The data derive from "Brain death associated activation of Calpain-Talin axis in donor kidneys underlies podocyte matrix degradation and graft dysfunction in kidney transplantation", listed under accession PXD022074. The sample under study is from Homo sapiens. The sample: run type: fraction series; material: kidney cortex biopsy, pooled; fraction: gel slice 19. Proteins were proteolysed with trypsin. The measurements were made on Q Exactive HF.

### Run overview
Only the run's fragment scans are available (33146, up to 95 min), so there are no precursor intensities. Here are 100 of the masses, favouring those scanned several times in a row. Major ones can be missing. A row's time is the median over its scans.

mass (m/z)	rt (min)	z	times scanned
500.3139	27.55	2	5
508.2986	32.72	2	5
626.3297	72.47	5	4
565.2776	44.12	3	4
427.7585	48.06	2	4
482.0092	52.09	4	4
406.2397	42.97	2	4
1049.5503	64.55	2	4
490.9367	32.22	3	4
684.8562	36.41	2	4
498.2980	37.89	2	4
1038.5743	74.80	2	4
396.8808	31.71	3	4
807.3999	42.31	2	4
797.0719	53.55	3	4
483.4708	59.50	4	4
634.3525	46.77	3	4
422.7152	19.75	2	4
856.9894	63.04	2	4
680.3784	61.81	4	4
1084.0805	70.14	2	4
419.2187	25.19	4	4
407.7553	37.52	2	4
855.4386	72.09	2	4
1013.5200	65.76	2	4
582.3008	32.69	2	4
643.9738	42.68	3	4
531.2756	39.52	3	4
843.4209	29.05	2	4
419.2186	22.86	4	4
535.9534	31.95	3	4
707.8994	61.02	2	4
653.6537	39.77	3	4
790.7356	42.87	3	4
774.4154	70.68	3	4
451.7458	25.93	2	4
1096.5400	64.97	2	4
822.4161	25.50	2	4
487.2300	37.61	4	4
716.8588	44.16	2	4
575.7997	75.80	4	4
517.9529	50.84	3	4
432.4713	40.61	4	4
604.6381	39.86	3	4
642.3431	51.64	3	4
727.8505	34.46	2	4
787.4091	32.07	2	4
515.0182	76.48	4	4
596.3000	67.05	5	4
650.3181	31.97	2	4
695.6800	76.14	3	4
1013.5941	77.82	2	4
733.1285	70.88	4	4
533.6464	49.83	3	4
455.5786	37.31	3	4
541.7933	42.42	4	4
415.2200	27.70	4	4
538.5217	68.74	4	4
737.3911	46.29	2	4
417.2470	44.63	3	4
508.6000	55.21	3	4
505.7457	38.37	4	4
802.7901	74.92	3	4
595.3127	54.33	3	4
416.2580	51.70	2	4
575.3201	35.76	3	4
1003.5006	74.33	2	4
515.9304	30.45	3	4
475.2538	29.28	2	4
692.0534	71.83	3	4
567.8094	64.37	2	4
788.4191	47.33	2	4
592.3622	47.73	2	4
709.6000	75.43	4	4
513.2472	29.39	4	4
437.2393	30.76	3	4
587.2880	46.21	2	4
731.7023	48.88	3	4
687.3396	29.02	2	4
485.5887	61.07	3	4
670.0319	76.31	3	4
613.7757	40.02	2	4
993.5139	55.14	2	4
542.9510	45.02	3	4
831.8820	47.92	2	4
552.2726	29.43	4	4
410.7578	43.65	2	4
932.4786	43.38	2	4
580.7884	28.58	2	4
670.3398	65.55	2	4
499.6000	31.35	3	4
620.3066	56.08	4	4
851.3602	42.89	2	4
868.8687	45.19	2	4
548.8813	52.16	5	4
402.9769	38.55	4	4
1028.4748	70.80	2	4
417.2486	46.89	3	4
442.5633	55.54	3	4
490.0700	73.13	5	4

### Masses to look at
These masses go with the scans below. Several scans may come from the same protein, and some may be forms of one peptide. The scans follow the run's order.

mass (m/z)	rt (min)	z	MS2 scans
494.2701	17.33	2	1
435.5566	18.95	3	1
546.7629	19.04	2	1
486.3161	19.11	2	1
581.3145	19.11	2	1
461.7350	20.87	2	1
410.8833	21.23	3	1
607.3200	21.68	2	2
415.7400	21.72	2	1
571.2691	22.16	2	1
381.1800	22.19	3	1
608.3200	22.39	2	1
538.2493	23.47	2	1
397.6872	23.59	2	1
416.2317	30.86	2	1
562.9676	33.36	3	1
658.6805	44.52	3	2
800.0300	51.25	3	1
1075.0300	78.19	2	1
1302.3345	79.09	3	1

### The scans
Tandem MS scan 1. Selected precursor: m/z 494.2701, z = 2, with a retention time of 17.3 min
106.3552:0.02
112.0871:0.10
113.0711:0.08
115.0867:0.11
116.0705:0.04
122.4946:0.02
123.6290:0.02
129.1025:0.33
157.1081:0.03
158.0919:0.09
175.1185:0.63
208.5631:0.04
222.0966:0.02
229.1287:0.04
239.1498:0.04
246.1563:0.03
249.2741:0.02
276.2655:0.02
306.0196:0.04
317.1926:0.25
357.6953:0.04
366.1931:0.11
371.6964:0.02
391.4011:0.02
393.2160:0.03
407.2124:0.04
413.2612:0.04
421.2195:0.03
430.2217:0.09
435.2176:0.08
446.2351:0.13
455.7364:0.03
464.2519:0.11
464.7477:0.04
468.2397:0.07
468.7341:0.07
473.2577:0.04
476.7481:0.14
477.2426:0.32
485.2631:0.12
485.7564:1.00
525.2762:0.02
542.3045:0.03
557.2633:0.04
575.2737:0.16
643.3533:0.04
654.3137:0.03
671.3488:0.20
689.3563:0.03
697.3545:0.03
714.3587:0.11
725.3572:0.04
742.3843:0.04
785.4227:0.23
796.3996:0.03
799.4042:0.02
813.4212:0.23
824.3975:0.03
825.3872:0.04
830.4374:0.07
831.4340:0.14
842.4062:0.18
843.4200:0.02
Plausible peptides: {"KQREEAAR": "very high"}
Peak annotations: 112.09 = immonium R-NH3, 157.11 = y1-H2O, 158.09 = y1-NH3, 175.12 = y1, 229.13 = y2-NH3, 239.15 = b2-H2O, 246.16 = y2, 317.19 = y3, 366.19 = y6²⁺, 371.70 = b6²⁺, 407.21 = b7²⁺, 413.26 = b3, 421.22 = y7-H2O²⁺, 430.22 = y7²⁺, 446.24 = y4, 485.26 = p-H2O²⁺, 485.76 = p-NH3²⁺, 525.28 = b4-NH3, 542.30 = b4, 557.26 = y5-H2O, 575.27 = y5, 643.35 = a5, 654.31 = b5-NH3, 671.35 = b5, 714.36 = y6-NH3, 725.36 = b6-NH3, 742.38 = b6, 785.42 = a7, 796.40 = b7-NH3, 813.42 = b7, 842.41 = y7-NH3

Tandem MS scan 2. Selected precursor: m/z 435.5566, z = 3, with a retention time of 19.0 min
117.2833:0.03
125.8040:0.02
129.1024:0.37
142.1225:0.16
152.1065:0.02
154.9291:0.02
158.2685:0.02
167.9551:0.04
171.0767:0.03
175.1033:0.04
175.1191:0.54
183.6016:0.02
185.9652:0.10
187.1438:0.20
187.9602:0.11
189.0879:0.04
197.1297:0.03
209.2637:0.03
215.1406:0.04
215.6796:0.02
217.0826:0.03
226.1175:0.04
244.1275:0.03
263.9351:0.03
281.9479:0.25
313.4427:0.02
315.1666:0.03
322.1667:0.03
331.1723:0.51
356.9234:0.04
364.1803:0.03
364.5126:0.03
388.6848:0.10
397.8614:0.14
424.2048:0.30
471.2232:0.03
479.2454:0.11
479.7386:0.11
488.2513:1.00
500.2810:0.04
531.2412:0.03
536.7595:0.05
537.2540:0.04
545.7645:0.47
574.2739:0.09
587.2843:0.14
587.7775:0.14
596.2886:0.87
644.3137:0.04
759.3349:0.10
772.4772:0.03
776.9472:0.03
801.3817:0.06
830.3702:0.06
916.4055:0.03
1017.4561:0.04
Plausible peptides: {"ITDKADTNRDR": "very high"}
Peak annotations: 175.12 = y1, 187.14 = a2, 189.09 = internal TD-CO, 197.13 = b2-H2O, 215.14 = b2, 217.08 = internal TD, 244.13 = internal DK, 315.17 = internal DKA, 322.17 = y5-H2O²⁺, 331.17 = y5²⁺, 364.18 = b7-H2O²⁺, 388.68 = y6²⁺, 397.86 = y10³⁺, 424.20 = y7²⁺, 479.25 = y8-H2O²⁺, 479.74 = y8-NH3²⁺, 488.25 = y8²⁺, 536.76 = y9-H2O²⁺, 537.25 = y9-NH3²⁺, 545.76 = y9²⁺, 587.28 = y10-H2O²⁺, 587.78 = y10-NH3²⁺, 596.29 = y10²⁺, 759.33 = y6-NH3, 830.37 = y7-NH3

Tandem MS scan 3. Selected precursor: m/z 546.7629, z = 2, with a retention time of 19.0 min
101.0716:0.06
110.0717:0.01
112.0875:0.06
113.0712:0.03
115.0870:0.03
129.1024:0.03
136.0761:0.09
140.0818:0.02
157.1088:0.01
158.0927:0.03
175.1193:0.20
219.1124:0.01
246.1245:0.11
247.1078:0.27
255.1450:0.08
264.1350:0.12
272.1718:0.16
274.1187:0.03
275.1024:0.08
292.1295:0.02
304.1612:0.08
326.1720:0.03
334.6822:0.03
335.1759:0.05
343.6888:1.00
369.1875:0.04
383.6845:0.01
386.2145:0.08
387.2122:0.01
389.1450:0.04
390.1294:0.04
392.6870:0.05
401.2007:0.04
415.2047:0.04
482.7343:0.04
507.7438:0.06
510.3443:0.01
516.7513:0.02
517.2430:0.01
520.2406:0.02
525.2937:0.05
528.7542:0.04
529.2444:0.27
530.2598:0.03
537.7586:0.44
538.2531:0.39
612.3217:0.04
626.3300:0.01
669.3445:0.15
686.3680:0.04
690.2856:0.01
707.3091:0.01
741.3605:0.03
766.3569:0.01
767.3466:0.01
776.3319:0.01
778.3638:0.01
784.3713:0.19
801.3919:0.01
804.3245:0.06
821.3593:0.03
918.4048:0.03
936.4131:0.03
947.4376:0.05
Plausible peptides: {"QYDGSRNPR": "very high"}
Peak annotations: 101.07 = a1, 112.09 = immonium R-NH3, 136.08 = immonium Y, 157.11 = y1-H2O, 158.09 = y1-NH3, 175.12 = y1, 255.15 = y2-NH3, 264.14 = a2, 272.17 = y2, 274.12 = b2-H2O, 275.10 = b2-NH3, 292.13 = b2, 334.68 = y6-H2O²⁺, 335.18 = y6-NH3²⁺, 343.69 = y6²⁺, 369.19 = y3-NH3, 386.21 = y3, 389.15 = b3-H2O, 390.13 = b3-NH3, 392.69 = y7-NH3²⁺, 401.20 = y7²⁺, 415.20 = internal GSRN, 482.73 = y8²⁺, 525.29 = y4-NH3, 537.76 = p-H2O²⁺, 538.25 = p-NH3²⁺, 612.32 = y5-NH3, 669.34 = y6-NH3, 686.37 = y6, 690.29 = b6-NH3, 707.31 = b6, 784.37 = y7-NH3, 801.39 = y7, 804.32 = b7-NH3, 821.36 = b7, 918.40 = b8, 947.44 = y8-NH3

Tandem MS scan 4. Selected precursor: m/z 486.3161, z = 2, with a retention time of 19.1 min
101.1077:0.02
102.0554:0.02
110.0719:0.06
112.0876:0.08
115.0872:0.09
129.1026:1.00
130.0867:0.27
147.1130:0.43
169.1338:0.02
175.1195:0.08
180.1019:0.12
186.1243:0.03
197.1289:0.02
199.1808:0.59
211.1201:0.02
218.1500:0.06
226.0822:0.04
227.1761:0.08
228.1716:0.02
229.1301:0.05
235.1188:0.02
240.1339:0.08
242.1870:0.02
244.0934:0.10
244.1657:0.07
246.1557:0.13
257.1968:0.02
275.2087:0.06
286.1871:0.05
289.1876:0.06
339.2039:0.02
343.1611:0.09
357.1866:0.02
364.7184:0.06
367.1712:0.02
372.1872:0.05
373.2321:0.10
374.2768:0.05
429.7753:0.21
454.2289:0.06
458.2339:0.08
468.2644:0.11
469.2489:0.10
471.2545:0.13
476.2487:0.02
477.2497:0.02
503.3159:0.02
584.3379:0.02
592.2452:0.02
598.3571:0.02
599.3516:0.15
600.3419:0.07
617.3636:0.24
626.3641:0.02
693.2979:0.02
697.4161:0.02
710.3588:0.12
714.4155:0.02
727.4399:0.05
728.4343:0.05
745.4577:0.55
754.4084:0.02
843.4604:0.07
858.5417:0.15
Plausible peptides: {"IIKNEVKK": "very high"}
Peak annotations: 101.11 = immonium K, 102.06 = immonium E, 129.10 = y1-H2O, 130.09 = y1-NH3, 147.11 = y1, 199.18 = a2, 226.08 = internal NE-H2O, 227.18 = b2, 228.17 = internal VK, 242.19 = internal IK, 244.09 = internal NE, 257.20 = y2-H2O, 275.21 = y2, 343.16 = internal NEV, 364.72 = y6-NH3²⁺, 372.19 = internal KNE, 373.23 = y6²⁺, 374.28 = y3, 429.78 = y7²⁺, 471.25 = internal KNEV, 503.32 = y4, 598.36 = b5, 599.35 = y5-H2O, 600.34 = y5-NH3, 617.36 = y5, 728.43 = y6-NH3, 745.46 = y6, 858.54 = y7

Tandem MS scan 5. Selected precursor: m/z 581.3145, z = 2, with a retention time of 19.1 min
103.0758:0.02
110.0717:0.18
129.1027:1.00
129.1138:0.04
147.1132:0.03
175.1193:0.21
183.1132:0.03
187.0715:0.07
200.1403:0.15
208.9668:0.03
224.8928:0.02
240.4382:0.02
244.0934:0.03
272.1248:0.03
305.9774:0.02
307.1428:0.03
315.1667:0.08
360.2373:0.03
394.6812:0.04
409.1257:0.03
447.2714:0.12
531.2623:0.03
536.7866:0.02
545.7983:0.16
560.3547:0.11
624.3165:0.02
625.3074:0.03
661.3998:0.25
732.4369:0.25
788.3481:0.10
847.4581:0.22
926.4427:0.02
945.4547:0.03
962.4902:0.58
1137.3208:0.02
Plausible peptides: {"AKDDATLSGKR": "very high"}
Peak annotations: 129.11 = immonium R, 175.12 = y1, 183.11 = b2-NH3, 187.07 = internal DA, 200.14 = b2, 315.17 = b3, 360.24 = y3, 447.27 = y4, 536.79 = y10-H2O²⁺, 545.80 = y10²⁺, 560.35 = y5, 661.40 = y6, 732.44 = y7, 847.46 = y8, 945.45 = y9-NH3, 962.49 = y9

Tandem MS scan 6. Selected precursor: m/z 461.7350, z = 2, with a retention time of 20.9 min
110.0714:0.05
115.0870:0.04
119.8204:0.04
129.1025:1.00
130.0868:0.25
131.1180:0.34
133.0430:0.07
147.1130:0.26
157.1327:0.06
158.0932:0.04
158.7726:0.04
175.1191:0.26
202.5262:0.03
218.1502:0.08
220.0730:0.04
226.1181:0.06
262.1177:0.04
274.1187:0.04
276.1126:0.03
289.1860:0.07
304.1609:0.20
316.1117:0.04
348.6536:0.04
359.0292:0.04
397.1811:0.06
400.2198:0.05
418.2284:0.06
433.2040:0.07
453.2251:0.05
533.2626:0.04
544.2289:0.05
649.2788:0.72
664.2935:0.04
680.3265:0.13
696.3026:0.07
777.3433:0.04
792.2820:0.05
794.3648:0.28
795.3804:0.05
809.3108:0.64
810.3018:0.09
Plausible peptides: {"KNFDEAAK": "very high"}
Peak annotations: 129.10 = y1-H2O, 130.09 = y1-NH3, 147.11 = y1, 218.15 = y2, 226.12 = b2-NH3, 289.19 = y3, 316.11 = internal DEA, 400.22 = y4-H2O, 418.23 = y4, 453.23 = p-NH3²⁺, 533.26 = y5, 680.33 = y6, 777.34 = y7-NH3, 794.36 = y7

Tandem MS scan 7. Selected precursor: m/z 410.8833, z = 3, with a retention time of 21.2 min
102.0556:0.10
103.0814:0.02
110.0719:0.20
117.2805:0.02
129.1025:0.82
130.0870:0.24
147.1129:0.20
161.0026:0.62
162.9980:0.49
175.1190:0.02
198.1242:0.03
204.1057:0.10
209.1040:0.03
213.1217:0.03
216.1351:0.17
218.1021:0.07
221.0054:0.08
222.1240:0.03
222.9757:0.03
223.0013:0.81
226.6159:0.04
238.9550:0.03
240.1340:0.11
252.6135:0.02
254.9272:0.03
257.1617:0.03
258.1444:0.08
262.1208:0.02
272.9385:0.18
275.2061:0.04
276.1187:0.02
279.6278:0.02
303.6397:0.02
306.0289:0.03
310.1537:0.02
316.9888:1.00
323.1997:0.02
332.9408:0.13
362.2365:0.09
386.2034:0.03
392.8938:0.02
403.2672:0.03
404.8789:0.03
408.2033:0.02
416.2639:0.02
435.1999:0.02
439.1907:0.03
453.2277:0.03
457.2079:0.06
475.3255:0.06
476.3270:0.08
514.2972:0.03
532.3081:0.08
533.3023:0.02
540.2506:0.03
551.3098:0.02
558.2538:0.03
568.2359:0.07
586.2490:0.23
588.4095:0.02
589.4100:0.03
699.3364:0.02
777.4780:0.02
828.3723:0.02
Plausible peptides: {"[Acetyl]-EREEIEKQK": "low"}
Peak annotations: 102.06 = immonium E, 129.10 = y1-H2O, 130.09 = y1-NH3, 147.11 = y1, 257.16 = y2-H2O, 258.14 = y2-NH3, 310.15 = b2-H2O, 323.20 = y5²⁺, 403.27 = y3, 404.88 = p-H2O³⁺, 439.19 = b3-H2O, 457.21 = b3, 514.30 = y4-H2O, 532.31 = y4, 558.25 = a4, 568.24 = b4-H2O, 586.25 = b4, 699.34 = b5, 828.37 = b6

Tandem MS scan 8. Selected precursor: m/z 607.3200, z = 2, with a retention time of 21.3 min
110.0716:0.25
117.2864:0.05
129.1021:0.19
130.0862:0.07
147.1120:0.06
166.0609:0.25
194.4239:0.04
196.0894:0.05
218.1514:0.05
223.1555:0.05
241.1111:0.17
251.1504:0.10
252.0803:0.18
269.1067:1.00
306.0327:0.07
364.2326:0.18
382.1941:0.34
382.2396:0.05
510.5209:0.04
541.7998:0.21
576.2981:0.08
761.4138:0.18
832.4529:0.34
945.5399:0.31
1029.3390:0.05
Plausible peptides: {"MHLAGKTEQAK": "very high"}
Peak annotations: 110.07 = immonium H, 129.10 = y1-H2O, 130.09 = y1-NH3, 147.11 = y1, 218.15 = y2, 223.16 = internal HL-CO, 241.11 = a2, 251.15 = internal HL, 269.11 = b2, 382.19 = b3, 541.80 = y10²⁺, 576.30 = y5, 761.41 = y7, 832.45 = y8, 945.54 = y9

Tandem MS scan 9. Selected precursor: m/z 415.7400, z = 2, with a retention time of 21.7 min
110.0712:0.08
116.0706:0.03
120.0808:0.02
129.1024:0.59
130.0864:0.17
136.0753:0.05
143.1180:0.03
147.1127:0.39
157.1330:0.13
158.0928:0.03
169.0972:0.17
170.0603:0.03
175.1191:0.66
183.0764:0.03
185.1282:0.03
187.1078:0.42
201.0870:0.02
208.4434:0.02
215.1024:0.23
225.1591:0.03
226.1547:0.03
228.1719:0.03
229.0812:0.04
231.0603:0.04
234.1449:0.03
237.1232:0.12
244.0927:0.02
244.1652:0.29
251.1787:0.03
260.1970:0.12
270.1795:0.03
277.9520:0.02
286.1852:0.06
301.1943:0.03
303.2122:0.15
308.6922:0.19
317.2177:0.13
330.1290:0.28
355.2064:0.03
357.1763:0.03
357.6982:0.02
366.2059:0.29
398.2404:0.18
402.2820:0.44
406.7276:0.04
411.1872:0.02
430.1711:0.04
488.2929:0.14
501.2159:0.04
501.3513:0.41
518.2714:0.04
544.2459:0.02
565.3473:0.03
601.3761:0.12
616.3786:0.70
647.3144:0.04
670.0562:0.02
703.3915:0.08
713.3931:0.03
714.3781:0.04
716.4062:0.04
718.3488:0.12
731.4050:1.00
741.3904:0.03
Plausible peptides: {"VDDVVKR": "very high"}
Peak annotations: 158.09 = y1-NH3, 175.12 = y1, 187.11 = a2, 215.10 = b2, 228.17 = internal VK, 231.06 = internal DD, 251.18 = y4²⁺, 286.19 = y2-NH3, 303.21 = y2, 308.69 = y5²⁺, 330.13 = b3, 366.21 = y6²⁺, 402.28 = y3, 411.19 = b4-H2O, 501.35 = y4, 616.38 = y5, 713.39 = y6-H2O, 714.38 = y6-NH3, 731.41 = y6
Likely interfering peptide: LAEYHAK (2+), giving 147.11 = y1, 185.13 = b2, 355.21 = y3, 518.27 = y4, 647.31 = y5, 718.35 = y6

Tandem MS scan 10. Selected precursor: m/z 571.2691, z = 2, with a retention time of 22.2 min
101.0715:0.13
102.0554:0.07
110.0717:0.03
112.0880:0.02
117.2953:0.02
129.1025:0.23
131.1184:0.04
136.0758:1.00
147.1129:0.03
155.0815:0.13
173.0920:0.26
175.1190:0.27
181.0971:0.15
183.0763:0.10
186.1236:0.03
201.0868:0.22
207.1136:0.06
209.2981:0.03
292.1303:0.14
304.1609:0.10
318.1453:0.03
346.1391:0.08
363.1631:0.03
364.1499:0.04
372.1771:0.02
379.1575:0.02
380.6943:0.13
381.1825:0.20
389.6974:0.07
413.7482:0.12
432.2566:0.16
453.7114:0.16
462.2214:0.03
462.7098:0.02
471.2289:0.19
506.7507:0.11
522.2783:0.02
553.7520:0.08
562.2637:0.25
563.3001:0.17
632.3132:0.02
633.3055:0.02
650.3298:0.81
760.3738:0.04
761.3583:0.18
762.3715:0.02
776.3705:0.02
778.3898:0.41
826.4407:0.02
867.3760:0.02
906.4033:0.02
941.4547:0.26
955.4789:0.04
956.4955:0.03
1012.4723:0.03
Plausible peptides: {"EAYQSMKER": "very high"}
Peak annotations: 101.07 = immonium Q, 102.06 = a1, 112.09 = immonium R-NH3, 136.08 = immonium Y, 173.09 = a2, 175.12 = y1, 183.08 = b2-H2O, 201.09 = b2, 292.13 = internal YQ, 304.16 = y2, 346.14 = b3-H2O, 364.15 = b3, 380.69 = y6-H2O²⁺, 381.18 = y6-NH3²⁺, 389.70 = y6²⁺, 432.26 = y3, 462.22 = y7-H2O²⁺, 471.23 = y7²⁺, 506.75 = y8²⁺, 562.26 = p-H2O²⁺, 563.30 = y4, 632.31 = y5-H2O, 633.31 = y5-NH3, 650.33 = y5, 760.37 = y6-H2O, 761.36 = y6-NH3, 778.39 = y6, 941.45 = y7

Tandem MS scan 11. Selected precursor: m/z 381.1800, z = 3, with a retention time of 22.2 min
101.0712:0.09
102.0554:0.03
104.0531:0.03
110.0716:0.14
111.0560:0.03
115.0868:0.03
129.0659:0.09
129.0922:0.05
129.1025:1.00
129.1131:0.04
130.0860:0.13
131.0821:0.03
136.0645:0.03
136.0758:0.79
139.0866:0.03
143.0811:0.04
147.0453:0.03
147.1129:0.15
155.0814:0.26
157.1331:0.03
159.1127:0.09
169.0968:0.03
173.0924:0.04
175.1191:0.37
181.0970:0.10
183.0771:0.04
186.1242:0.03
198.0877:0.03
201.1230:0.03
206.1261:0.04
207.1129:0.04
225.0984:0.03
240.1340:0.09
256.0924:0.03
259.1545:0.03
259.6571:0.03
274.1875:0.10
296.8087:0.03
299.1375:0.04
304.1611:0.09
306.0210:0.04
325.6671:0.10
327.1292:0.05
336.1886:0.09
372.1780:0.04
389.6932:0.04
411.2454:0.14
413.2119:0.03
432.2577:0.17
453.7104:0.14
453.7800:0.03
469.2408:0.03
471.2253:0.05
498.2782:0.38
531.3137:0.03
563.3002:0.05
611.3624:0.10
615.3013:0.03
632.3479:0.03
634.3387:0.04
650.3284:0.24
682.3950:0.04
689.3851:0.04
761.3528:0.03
The same neutral mass as scan 10, at another charge and at about the same time. Shared peaks include scan 10's y1, y2, y3, y4, y5, y6²⁺ and y7²⁺.
Plausible peptides: {"EAYQSMKER": "high"}
Peak annotations: 101.07 = immonium Q, 102.06 = a1, 104.05 = immonium M, 129.11 = immonium R, 136.08 = immonium Y, 173.09 = a2, 175.12 = y1, 183.08 = b2-H2O, 304.16 = y2, 325.67 = y5²⁺, 389.69 = y6²⁺, 432.26 = y3, 471.23 = y7²⁺, 563.30 = y4, 650.33 = y5, 761.35 = y6-NH3
Likely interfering peptide: GKEGSALSHVR (3+), giving 186.12 = b2, 274.19 = y2, 411.25 = y3, 498.28 = y4, 611.36 = y5, 682.40 = y6

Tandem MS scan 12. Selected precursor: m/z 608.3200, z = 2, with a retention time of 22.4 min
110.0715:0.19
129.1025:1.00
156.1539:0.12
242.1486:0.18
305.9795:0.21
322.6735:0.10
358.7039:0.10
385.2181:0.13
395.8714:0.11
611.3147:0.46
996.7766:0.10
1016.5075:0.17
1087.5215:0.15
Plausible peptides: {"KAYLEPEHTK": "high"}
Peak annotations: 110.07 = immonium H, 129.10 = y1-H2O, 385.22 = y3, 611.31 = y5, 1016.51 = y8, 1087.52 = y9

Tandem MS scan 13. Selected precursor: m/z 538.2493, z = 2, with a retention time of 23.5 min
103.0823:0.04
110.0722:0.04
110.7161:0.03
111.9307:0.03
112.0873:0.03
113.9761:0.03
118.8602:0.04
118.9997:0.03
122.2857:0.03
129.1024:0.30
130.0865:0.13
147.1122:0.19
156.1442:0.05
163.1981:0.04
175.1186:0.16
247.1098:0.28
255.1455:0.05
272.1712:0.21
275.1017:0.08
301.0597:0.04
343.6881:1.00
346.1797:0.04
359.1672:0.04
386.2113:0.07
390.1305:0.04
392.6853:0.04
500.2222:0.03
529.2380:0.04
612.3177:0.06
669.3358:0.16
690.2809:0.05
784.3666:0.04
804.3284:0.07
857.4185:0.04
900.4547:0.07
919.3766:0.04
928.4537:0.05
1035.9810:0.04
Against scan 3, the neutral mass is about 17.03 Da lighter. Shared peaks include that scan's y1, y2, y3 and y6²⁺. Shifted by that mass: that scan's b2 to 275.10, b6 to 690.28, b7 to 804.33.
Plausible peptides: {"[Gln->pyro-Glu]-QYDGSRNPR": "very high"}
Peak annotations: 112.09 = immonium R-NH3, 175.12 = y1, 247.11 = a2, 255.15 = y2-NH3, 272.17 = y2, 275.10 = b2, 343.69 = y6²⁺, 386.21 = y3, 390.13 = b3, 392.69 = y7-NH3²⁺, 529.24 = p-H2O²⁺, 612.32 = y5-NH3, 669.34 = y6-NH3, 690.28 = b6, 784.37 = y7-NH3, 804.33 = b7

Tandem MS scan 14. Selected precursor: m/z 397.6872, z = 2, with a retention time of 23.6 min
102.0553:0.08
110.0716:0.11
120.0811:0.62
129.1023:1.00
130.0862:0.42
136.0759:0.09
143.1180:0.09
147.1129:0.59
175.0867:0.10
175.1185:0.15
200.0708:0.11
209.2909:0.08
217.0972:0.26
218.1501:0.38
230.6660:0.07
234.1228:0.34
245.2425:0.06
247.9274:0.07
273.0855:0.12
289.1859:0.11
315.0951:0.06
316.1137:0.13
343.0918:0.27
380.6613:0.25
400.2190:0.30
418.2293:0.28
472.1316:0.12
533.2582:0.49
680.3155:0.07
Relative to scan 6, the neutral mass is about 128.10 Da lighter. Shared peaks include scan 6's y1, y2, y3, y4, y5 and y6.
Plausible peptides: {"NFDEAAK": "very high"}
Peak annotations: 102.06 = immonium E, 120.08 = immonium F, 129.10 = y1-H2O, 130.09 = y1-NH3, 147.11 = y1, 218.15 = y2, 234.12 = a2, 289.19 = y3, 316.11 = internal DEA, 400.22 = y4-H2O, 418.23 = y4, 533.26 = y5, 680.32 = y6

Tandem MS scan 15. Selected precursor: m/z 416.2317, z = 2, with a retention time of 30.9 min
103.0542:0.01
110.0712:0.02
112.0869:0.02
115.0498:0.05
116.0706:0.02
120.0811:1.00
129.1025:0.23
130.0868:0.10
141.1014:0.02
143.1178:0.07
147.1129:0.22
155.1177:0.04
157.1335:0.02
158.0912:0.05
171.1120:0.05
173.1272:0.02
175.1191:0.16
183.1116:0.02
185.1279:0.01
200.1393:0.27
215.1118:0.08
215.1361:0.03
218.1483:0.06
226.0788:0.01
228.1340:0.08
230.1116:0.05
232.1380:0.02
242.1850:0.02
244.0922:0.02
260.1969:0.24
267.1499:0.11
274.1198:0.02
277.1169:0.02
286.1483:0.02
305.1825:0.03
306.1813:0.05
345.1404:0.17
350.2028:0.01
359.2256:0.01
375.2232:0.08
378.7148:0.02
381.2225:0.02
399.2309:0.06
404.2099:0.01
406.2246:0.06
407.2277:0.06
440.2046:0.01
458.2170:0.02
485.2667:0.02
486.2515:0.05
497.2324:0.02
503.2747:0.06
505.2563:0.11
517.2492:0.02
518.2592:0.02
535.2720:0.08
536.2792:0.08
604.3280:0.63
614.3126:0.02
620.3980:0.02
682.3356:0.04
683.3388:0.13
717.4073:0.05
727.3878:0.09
Plausible peptides: {"GGLTQDLK": "very high"}
Peak annotations: 115.05 = b2, 129.10 = y1-H2O, 130.09 = y1-NH3, 147.11 = y1, 200.14 = a3, 228.13 = b3, 242.19 = y2-H2O, 260.20 = y2, 345.14 = internal TQD, 350.20 = y6-H2O²⁺, 375.22 = y3, 378.71 = y7-H2O²⁺, 407.23 = p-H2O²⁺, 485.27 = y4-H2O, 486.25 = y4-NH3, 503.27 = y4, 604.33 = y5, 717.41 = y6

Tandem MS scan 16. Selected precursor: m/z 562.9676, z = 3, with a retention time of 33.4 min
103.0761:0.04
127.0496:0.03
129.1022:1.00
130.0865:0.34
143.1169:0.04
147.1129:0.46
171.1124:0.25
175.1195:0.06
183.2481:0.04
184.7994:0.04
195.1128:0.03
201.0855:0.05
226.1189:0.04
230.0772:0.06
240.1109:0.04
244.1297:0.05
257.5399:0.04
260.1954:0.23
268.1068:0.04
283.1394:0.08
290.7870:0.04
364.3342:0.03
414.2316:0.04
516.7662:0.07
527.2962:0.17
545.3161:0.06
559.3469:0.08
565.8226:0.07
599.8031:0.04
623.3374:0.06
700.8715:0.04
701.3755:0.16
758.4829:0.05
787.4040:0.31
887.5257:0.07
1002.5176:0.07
Plausible peptides: {"LGDGVDKDEAKAEVLK": "very high"}
Peak annotations: 129.10 = y1-H2O, 130.09 = y1-NH3, 143.12 = a2, 147.11 = y1, 171.11 = b2, 201.09 = internal EA, 230.08 = internal GDG, 244.13 = internal DK, 260.20 = y2, 559.35 = y5, 565.82 = y10²⁺, 623.34 = y11²⁺, 701.38 = y13²⁺, 758.48 = y7, 787.40 = y15²⁺, 887.53 = y8

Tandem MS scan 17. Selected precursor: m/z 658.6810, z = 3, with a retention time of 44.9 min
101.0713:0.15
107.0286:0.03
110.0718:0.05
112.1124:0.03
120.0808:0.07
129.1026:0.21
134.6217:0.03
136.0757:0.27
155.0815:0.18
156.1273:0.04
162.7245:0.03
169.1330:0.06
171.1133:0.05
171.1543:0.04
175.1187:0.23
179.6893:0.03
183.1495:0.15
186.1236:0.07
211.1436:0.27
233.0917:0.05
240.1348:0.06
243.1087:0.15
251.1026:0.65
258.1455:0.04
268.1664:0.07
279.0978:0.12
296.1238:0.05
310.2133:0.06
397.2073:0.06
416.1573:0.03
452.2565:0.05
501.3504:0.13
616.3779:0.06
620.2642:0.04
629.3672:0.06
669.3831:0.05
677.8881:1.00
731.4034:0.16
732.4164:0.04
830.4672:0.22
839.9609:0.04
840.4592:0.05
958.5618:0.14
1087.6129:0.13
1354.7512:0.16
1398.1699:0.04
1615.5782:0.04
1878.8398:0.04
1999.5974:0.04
Against scan 9, the neutral mass is about 1143.56 Da heavier. Recurring here: that scan's y1, y4, y5 and y6.
Plausible peptides: {"DYQNVPGIEKVDDVVKR": "very high"}
Peak annotations: 101.07 = immonium Q, 136.08 = immonium Y, 155.08 = internal PG, 171.11 = internal GI, 175.12 = y1, 240.13 = internal EK-H2O, 243.11 = internal QN, 251.10 = a2, 258.15 = internal EK, 268.17 = internal PGI, 279.10 = b2, 397.21 = internal PGIE, 501.35 = y4, 616.38 = y5, 620.26 = b5, 629.37 = y11²⁺, 669.38 = y12-NH3²⁺, 677.89 = y12²⁺, 731.40 = y6, 830.47 = y7, 839.96 = y15-NH3²⁺, 840.46 = y15-NH3²⁺ iso1, 958.56 = y8, 1087.61 = y9, 1354.75 = y12

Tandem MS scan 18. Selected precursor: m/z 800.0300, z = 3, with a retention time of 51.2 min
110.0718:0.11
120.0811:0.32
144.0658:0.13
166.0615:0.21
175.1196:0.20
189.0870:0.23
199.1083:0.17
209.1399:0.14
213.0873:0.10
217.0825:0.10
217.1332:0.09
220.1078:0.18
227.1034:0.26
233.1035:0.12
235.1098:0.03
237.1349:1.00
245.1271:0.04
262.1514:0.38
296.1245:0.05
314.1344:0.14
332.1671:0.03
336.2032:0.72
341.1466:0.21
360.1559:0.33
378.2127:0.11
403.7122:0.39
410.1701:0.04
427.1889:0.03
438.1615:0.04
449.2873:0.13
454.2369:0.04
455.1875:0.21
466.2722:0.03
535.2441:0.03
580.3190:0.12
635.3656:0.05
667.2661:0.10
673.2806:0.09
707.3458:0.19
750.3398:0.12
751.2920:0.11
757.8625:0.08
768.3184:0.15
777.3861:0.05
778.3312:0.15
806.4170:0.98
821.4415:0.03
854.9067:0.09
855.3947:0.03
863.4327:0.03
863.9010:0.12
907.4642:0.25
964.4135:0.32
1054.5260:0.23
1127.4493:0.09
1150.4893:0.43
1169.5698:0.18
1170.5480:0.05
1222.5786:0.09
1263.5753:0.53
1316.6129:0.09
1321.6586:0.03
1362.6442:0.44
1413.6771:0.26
Plausible peptides: unknown
Part of the spectrum fits: VHVLWWNESADSR (2+), giving 175.12 = y1, 237.13 = b2, 262.15 = y2, 336.20 = b3, 449.29 = b4, 535.24 = y5, 635.37 = b5, 778.33 = y7, 821.44 = b6, 964.41 = y8, 1150.49 = y9, 1263.58 = y10, 1362.64 = y11

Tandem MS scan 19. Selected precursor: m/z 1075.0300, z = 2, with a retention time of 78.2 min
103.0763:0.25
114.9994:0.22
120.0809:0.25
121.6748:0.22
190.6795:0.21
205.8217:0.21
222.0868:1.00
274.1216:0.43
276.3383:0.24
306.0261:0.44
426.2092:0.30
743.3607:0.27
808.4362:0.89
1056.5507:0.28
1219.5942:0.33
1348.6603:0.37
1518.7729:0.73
Plausible peptides: {"IC[Carbamidomethyl]WGLGIEYTFPPLYYR selected as M+1": "high"}
Peak annotations: 120.08 = immonium F, 274.12 = b2, 808.44 = y6, 1056.55 = y8, 1348.66 = y10, 1518.77 = y12

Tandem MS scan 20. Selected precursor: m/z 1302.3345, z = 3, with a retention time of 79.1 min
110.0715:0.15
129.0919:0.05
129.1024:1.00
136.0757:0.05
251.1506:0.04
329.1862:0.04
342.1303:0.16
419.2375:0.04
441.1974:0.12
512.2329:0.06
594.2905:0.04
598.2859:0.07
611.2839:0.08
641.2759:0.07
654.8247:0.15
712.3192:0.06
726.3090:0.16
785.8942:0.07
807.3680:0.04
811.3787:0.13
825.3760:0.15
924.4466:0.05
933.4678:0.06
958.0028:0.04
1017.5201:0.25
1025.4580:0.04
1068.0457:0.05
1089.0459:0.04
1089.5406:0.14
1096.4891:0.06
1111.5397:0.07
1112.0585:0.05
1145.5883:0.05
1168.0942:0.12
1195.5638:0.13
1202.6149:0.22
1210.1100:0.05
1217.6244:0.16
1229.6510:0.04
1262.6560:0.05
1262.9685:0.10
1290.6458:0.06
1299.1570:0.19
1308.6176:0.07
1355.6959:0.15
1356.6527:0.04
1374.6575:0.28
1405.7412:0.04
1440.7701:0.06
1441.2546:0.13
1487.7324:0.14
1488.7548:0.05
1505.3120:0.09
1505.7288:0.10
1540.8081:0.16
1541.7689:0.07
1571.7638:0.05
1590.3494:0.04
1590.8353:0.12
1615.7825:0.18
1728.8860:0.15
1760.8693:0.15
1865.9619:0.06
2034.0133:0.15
Plausible peptides: {"C[Pyro-carbamidomethyl]LKPEDVAEAVIYVLSTPAHIQIGDIQMRPTEQVT": "moderate"}
Peak annotations: 110.07 = immonium H, 136.08 = immonium Y, 251.15 = internal HI, 329.19 = y3-H2O, 342.13 = internal PED, 419.24 = internal PAHI, 441.20 = internal PEDV, 512.23 = internal PEDVA, 598.29 = b11²⁺, 611.28 = b5, 641.28 = internal PEDVAE, 654.82 = b12²⁺, 726.31 = b6, 785.89 = b14²⁺, 807.37 = b7-H2O, 825.38 = b7, 933.47 = y16²⁺, 1017.52 = y18²⁺, 1025.46 = b9, 1068.05 = y19²⁺, 1089.05 = b20²⁺, 1089.54 = y9, 1096.49 = b10, 1111.54 = y20²⁺, 1145.59 = b21²⁺, 1168.09 = y21²⁺, 1195.56 = b11, 1202.61 = y10, 1217.62 = y22²⁺, 1290.65 = b12-H2O, 1299.16 = y23²⁺, 1308.62 = b12, 1355.70 = y24²⁺, 1356.65 = y12-H2O, 1374.66 = y12, 1440.77 = y26²⁺, 1487.73 = y13, 1505.31 = y27²⁺, 1540.81 = y28²⁺, 1590.35 = y29²⁺, 1615.78 = y14, 1728.89 = y15, 1760.87 = y32²⁺, 1865.96 = y16, 2034.01 = y18

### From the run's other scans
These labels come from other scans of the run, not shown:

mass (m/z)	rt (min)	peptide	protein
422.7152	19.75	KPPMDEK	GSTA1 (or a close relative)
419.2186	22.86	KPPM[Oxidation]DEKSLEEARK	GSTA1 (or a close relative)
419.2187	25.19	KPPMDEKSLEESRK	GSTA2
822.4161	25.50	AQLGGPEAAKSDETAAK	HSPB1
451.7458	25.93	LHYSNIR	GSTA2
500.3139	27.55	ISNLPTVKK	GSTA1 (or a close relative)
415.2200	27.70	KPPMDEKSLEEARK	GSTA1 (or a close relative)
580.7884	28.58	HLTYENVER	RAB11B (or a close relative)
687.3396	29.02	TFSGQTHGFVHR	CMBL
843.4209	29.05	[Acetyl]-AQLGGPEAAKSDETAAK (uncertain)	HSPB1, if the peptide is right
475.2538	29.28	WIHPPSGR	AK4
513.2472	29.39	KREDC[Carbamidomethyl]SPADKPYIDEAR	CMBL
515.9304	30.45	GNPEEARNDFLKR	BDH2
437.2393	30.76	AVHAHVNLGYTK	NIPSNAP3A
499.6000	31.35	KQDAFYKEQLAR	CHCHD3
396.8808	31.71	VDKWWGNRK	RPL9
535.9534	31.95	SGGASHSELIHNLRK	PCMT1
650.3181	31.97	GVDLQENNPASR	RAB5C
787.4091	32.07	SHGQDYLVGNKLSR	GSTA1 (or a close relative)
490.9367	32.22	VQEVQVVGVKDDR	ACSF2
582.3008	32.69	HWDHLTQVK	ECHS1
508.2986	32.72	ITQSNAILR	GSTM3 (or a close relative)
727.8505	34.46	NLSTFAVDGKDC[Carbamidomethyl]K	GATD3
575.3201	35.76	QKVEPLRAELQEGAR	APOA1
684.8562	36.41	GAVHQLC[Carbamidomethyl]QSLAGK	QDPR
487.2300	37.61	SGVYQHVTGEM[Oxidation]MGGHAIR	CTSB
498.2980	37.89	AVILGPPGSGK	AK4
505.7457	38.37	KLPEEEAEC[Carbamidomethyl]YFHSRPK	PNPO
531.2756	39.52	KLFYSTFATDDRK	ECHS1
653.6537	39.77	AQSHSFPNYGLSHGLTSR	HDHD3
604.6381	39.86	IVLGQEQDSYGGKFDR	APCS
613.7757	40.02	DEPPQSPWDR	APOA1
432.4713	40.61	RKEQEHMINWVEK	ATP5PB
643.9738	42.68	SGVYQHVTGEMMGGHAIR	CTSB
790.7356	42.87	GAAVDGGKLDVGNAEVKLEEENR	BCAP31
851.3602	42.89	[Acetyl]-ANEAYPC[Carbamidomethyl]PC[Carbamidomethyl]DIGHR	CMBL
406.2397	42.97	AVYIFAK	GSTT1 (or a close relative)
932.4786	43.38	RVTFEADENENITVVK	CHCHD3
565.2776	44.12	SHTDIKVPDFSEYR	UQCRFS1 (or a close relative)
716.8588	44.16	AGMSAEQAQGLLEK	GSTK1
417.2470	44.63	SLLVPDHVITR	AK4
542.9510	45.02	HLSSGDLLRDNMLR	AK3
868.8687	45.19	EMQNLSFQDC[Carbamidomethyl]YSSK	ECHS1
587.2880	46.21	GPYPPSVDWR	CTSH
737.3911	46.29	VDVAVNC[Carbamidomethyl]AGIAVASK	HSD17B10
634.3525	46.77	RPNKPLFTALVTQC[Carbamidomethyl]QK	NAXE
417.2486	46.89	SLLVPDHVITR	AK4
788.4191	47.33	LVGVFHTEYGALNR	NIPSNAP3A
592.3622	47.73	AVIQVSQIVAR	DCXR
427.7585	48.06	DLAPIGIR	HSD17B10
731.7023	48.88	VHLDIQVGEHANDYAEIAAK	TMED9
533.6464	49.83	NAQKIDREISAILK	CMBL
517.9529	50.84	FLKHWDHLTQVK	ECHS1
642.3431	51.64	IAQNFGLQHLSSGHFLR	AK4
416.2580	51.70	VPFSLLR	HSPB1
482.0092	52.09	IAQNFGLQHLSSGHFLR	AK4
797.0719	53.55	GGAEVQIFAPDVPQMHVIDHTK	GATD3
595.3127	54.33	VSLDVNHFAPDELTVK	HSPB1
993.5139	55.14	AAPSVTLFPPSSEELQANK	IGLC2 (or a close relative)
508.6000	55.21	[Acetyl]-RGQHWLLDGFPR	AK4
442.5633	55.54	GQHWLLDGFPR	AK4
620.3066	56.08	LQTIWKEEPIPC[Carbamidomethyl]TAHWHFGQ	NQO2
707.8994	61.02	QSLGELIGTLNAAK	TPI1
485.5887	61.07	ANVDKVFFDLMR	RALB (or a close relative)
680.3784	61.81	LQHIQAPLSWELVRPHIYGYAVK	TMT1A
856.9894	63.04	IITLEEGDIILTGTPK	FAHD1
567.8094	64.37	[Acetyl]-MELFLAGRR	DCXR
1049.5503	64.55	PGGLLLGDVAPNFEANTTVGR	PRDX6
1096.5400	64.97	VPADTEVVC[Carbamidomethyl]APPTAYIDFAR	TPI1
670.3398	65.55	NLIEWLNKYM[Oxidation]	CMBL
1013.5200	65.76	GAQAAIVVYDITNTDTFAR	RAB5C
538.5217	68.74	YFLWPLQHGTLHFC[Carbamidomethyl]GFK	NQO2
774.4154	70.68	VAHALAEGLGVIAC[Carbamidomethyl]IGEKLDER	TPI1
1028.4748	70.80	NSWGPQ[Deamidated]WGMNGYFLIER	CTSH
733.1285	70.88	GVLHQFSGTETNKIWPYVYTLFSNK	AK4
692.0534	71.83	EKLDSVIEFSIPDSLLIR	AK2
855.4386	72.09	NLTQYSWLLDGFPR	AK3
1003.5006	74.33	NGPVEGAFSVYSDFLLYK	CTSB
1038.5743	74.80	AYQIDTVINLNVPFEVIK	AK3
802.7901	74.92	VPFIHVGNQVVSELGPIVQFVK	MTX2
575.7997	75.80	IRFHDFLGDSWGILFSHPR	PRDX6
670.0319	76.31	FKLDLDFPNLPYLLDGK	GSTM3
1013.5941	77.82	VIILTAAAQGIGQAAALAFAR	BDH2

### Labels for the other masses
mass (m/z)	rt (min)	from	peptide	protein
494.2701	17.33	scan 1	KQREEAAR	PDAP1
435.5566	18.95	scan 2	ITDKADTNRDR	SNAP23
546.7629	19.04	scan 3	QYDGSRNPR	PGRMC2
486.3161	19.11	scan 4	IIKNEVKK	RPL14
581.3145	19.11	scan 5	AKDDATLSGKR	PDAP1
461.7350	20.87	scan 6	KNFDEAAK	COA7
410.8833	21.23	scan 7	[Acetyl]-EREEIEKQK (only a guess)	PDAP1, if the peptide is right
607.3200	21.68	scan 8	MHLAGKTEQAK	PDAP1
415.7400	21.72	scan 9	VDDVVKR	MRPS15
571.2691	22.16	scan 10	EAYQSMKER	DHRS11
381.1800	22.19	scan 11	EAYQSMKER	DHRS11
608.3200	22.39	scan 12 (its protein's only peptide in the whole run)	KAYLEPEHTK	MOB2 (rests on one peptide)
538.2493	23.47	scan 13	[Gln->pyro-Glu]-QYDGSRNPR	PGRMC2
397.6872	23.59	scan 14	NFDEAAK	COA7
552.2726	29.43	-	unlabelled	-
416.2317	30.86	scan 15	GGLTQDLK	COA7
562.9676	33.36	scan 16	LGDGVDKDEAKAEVLK	COA7
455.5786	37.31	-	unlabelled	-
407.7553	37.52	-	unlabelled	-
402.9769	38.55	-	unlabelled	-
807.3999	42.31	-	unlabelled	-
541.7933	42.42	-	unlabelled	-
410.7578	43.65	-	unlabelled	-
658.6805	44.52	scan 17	DYQNVPGIEKVDDVVKR	MRPS15
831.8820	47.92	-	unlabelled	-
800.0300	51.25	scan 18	unlabelled	-
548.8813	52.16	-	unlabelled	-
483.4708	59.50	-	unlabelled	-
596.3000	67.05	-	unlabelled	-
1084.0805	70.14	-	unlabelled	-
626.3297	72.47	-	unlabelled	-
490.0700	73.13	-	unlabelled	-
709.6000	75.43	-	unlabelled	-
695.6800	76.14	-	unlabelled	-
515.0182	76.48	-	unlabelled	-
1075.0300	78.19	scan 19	IC[Carbamidomethyl]WGLGIEYTFPPLYYR selected as M+1	MRPS15
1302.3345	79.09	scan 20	C[Pyro-carbamidomethyl]LKPEDVAEAVIYVLSTPAHIQIGDIQMRPTEQVT (uncertain)	DHRS11, if the peptide is right

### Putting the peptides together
- Scans 1, 5 and 8: 3 peptides of 28 kDa heat- and acid-stable phosphoprotein (PDAP1, Q13442). These scans cover residues 127-137, 148-155 and 163-173 of its 181 residues. Scan 7 may belong here too.
- Scans 6, 14, 15 and 16: 4 peptides of Cytochrome c oxidase assembly factor 7 (COA7, Q96BR5). These scans cover residues 49-56, 83-90 and 196-211 of its 231 residues.
- Scans 9, 17 and 19: 3 peptides of Small ribosomal subunit protein uS15m (MRPS15, P82914). These scans cover residues 75-91 and 181-197 of its 257 residues.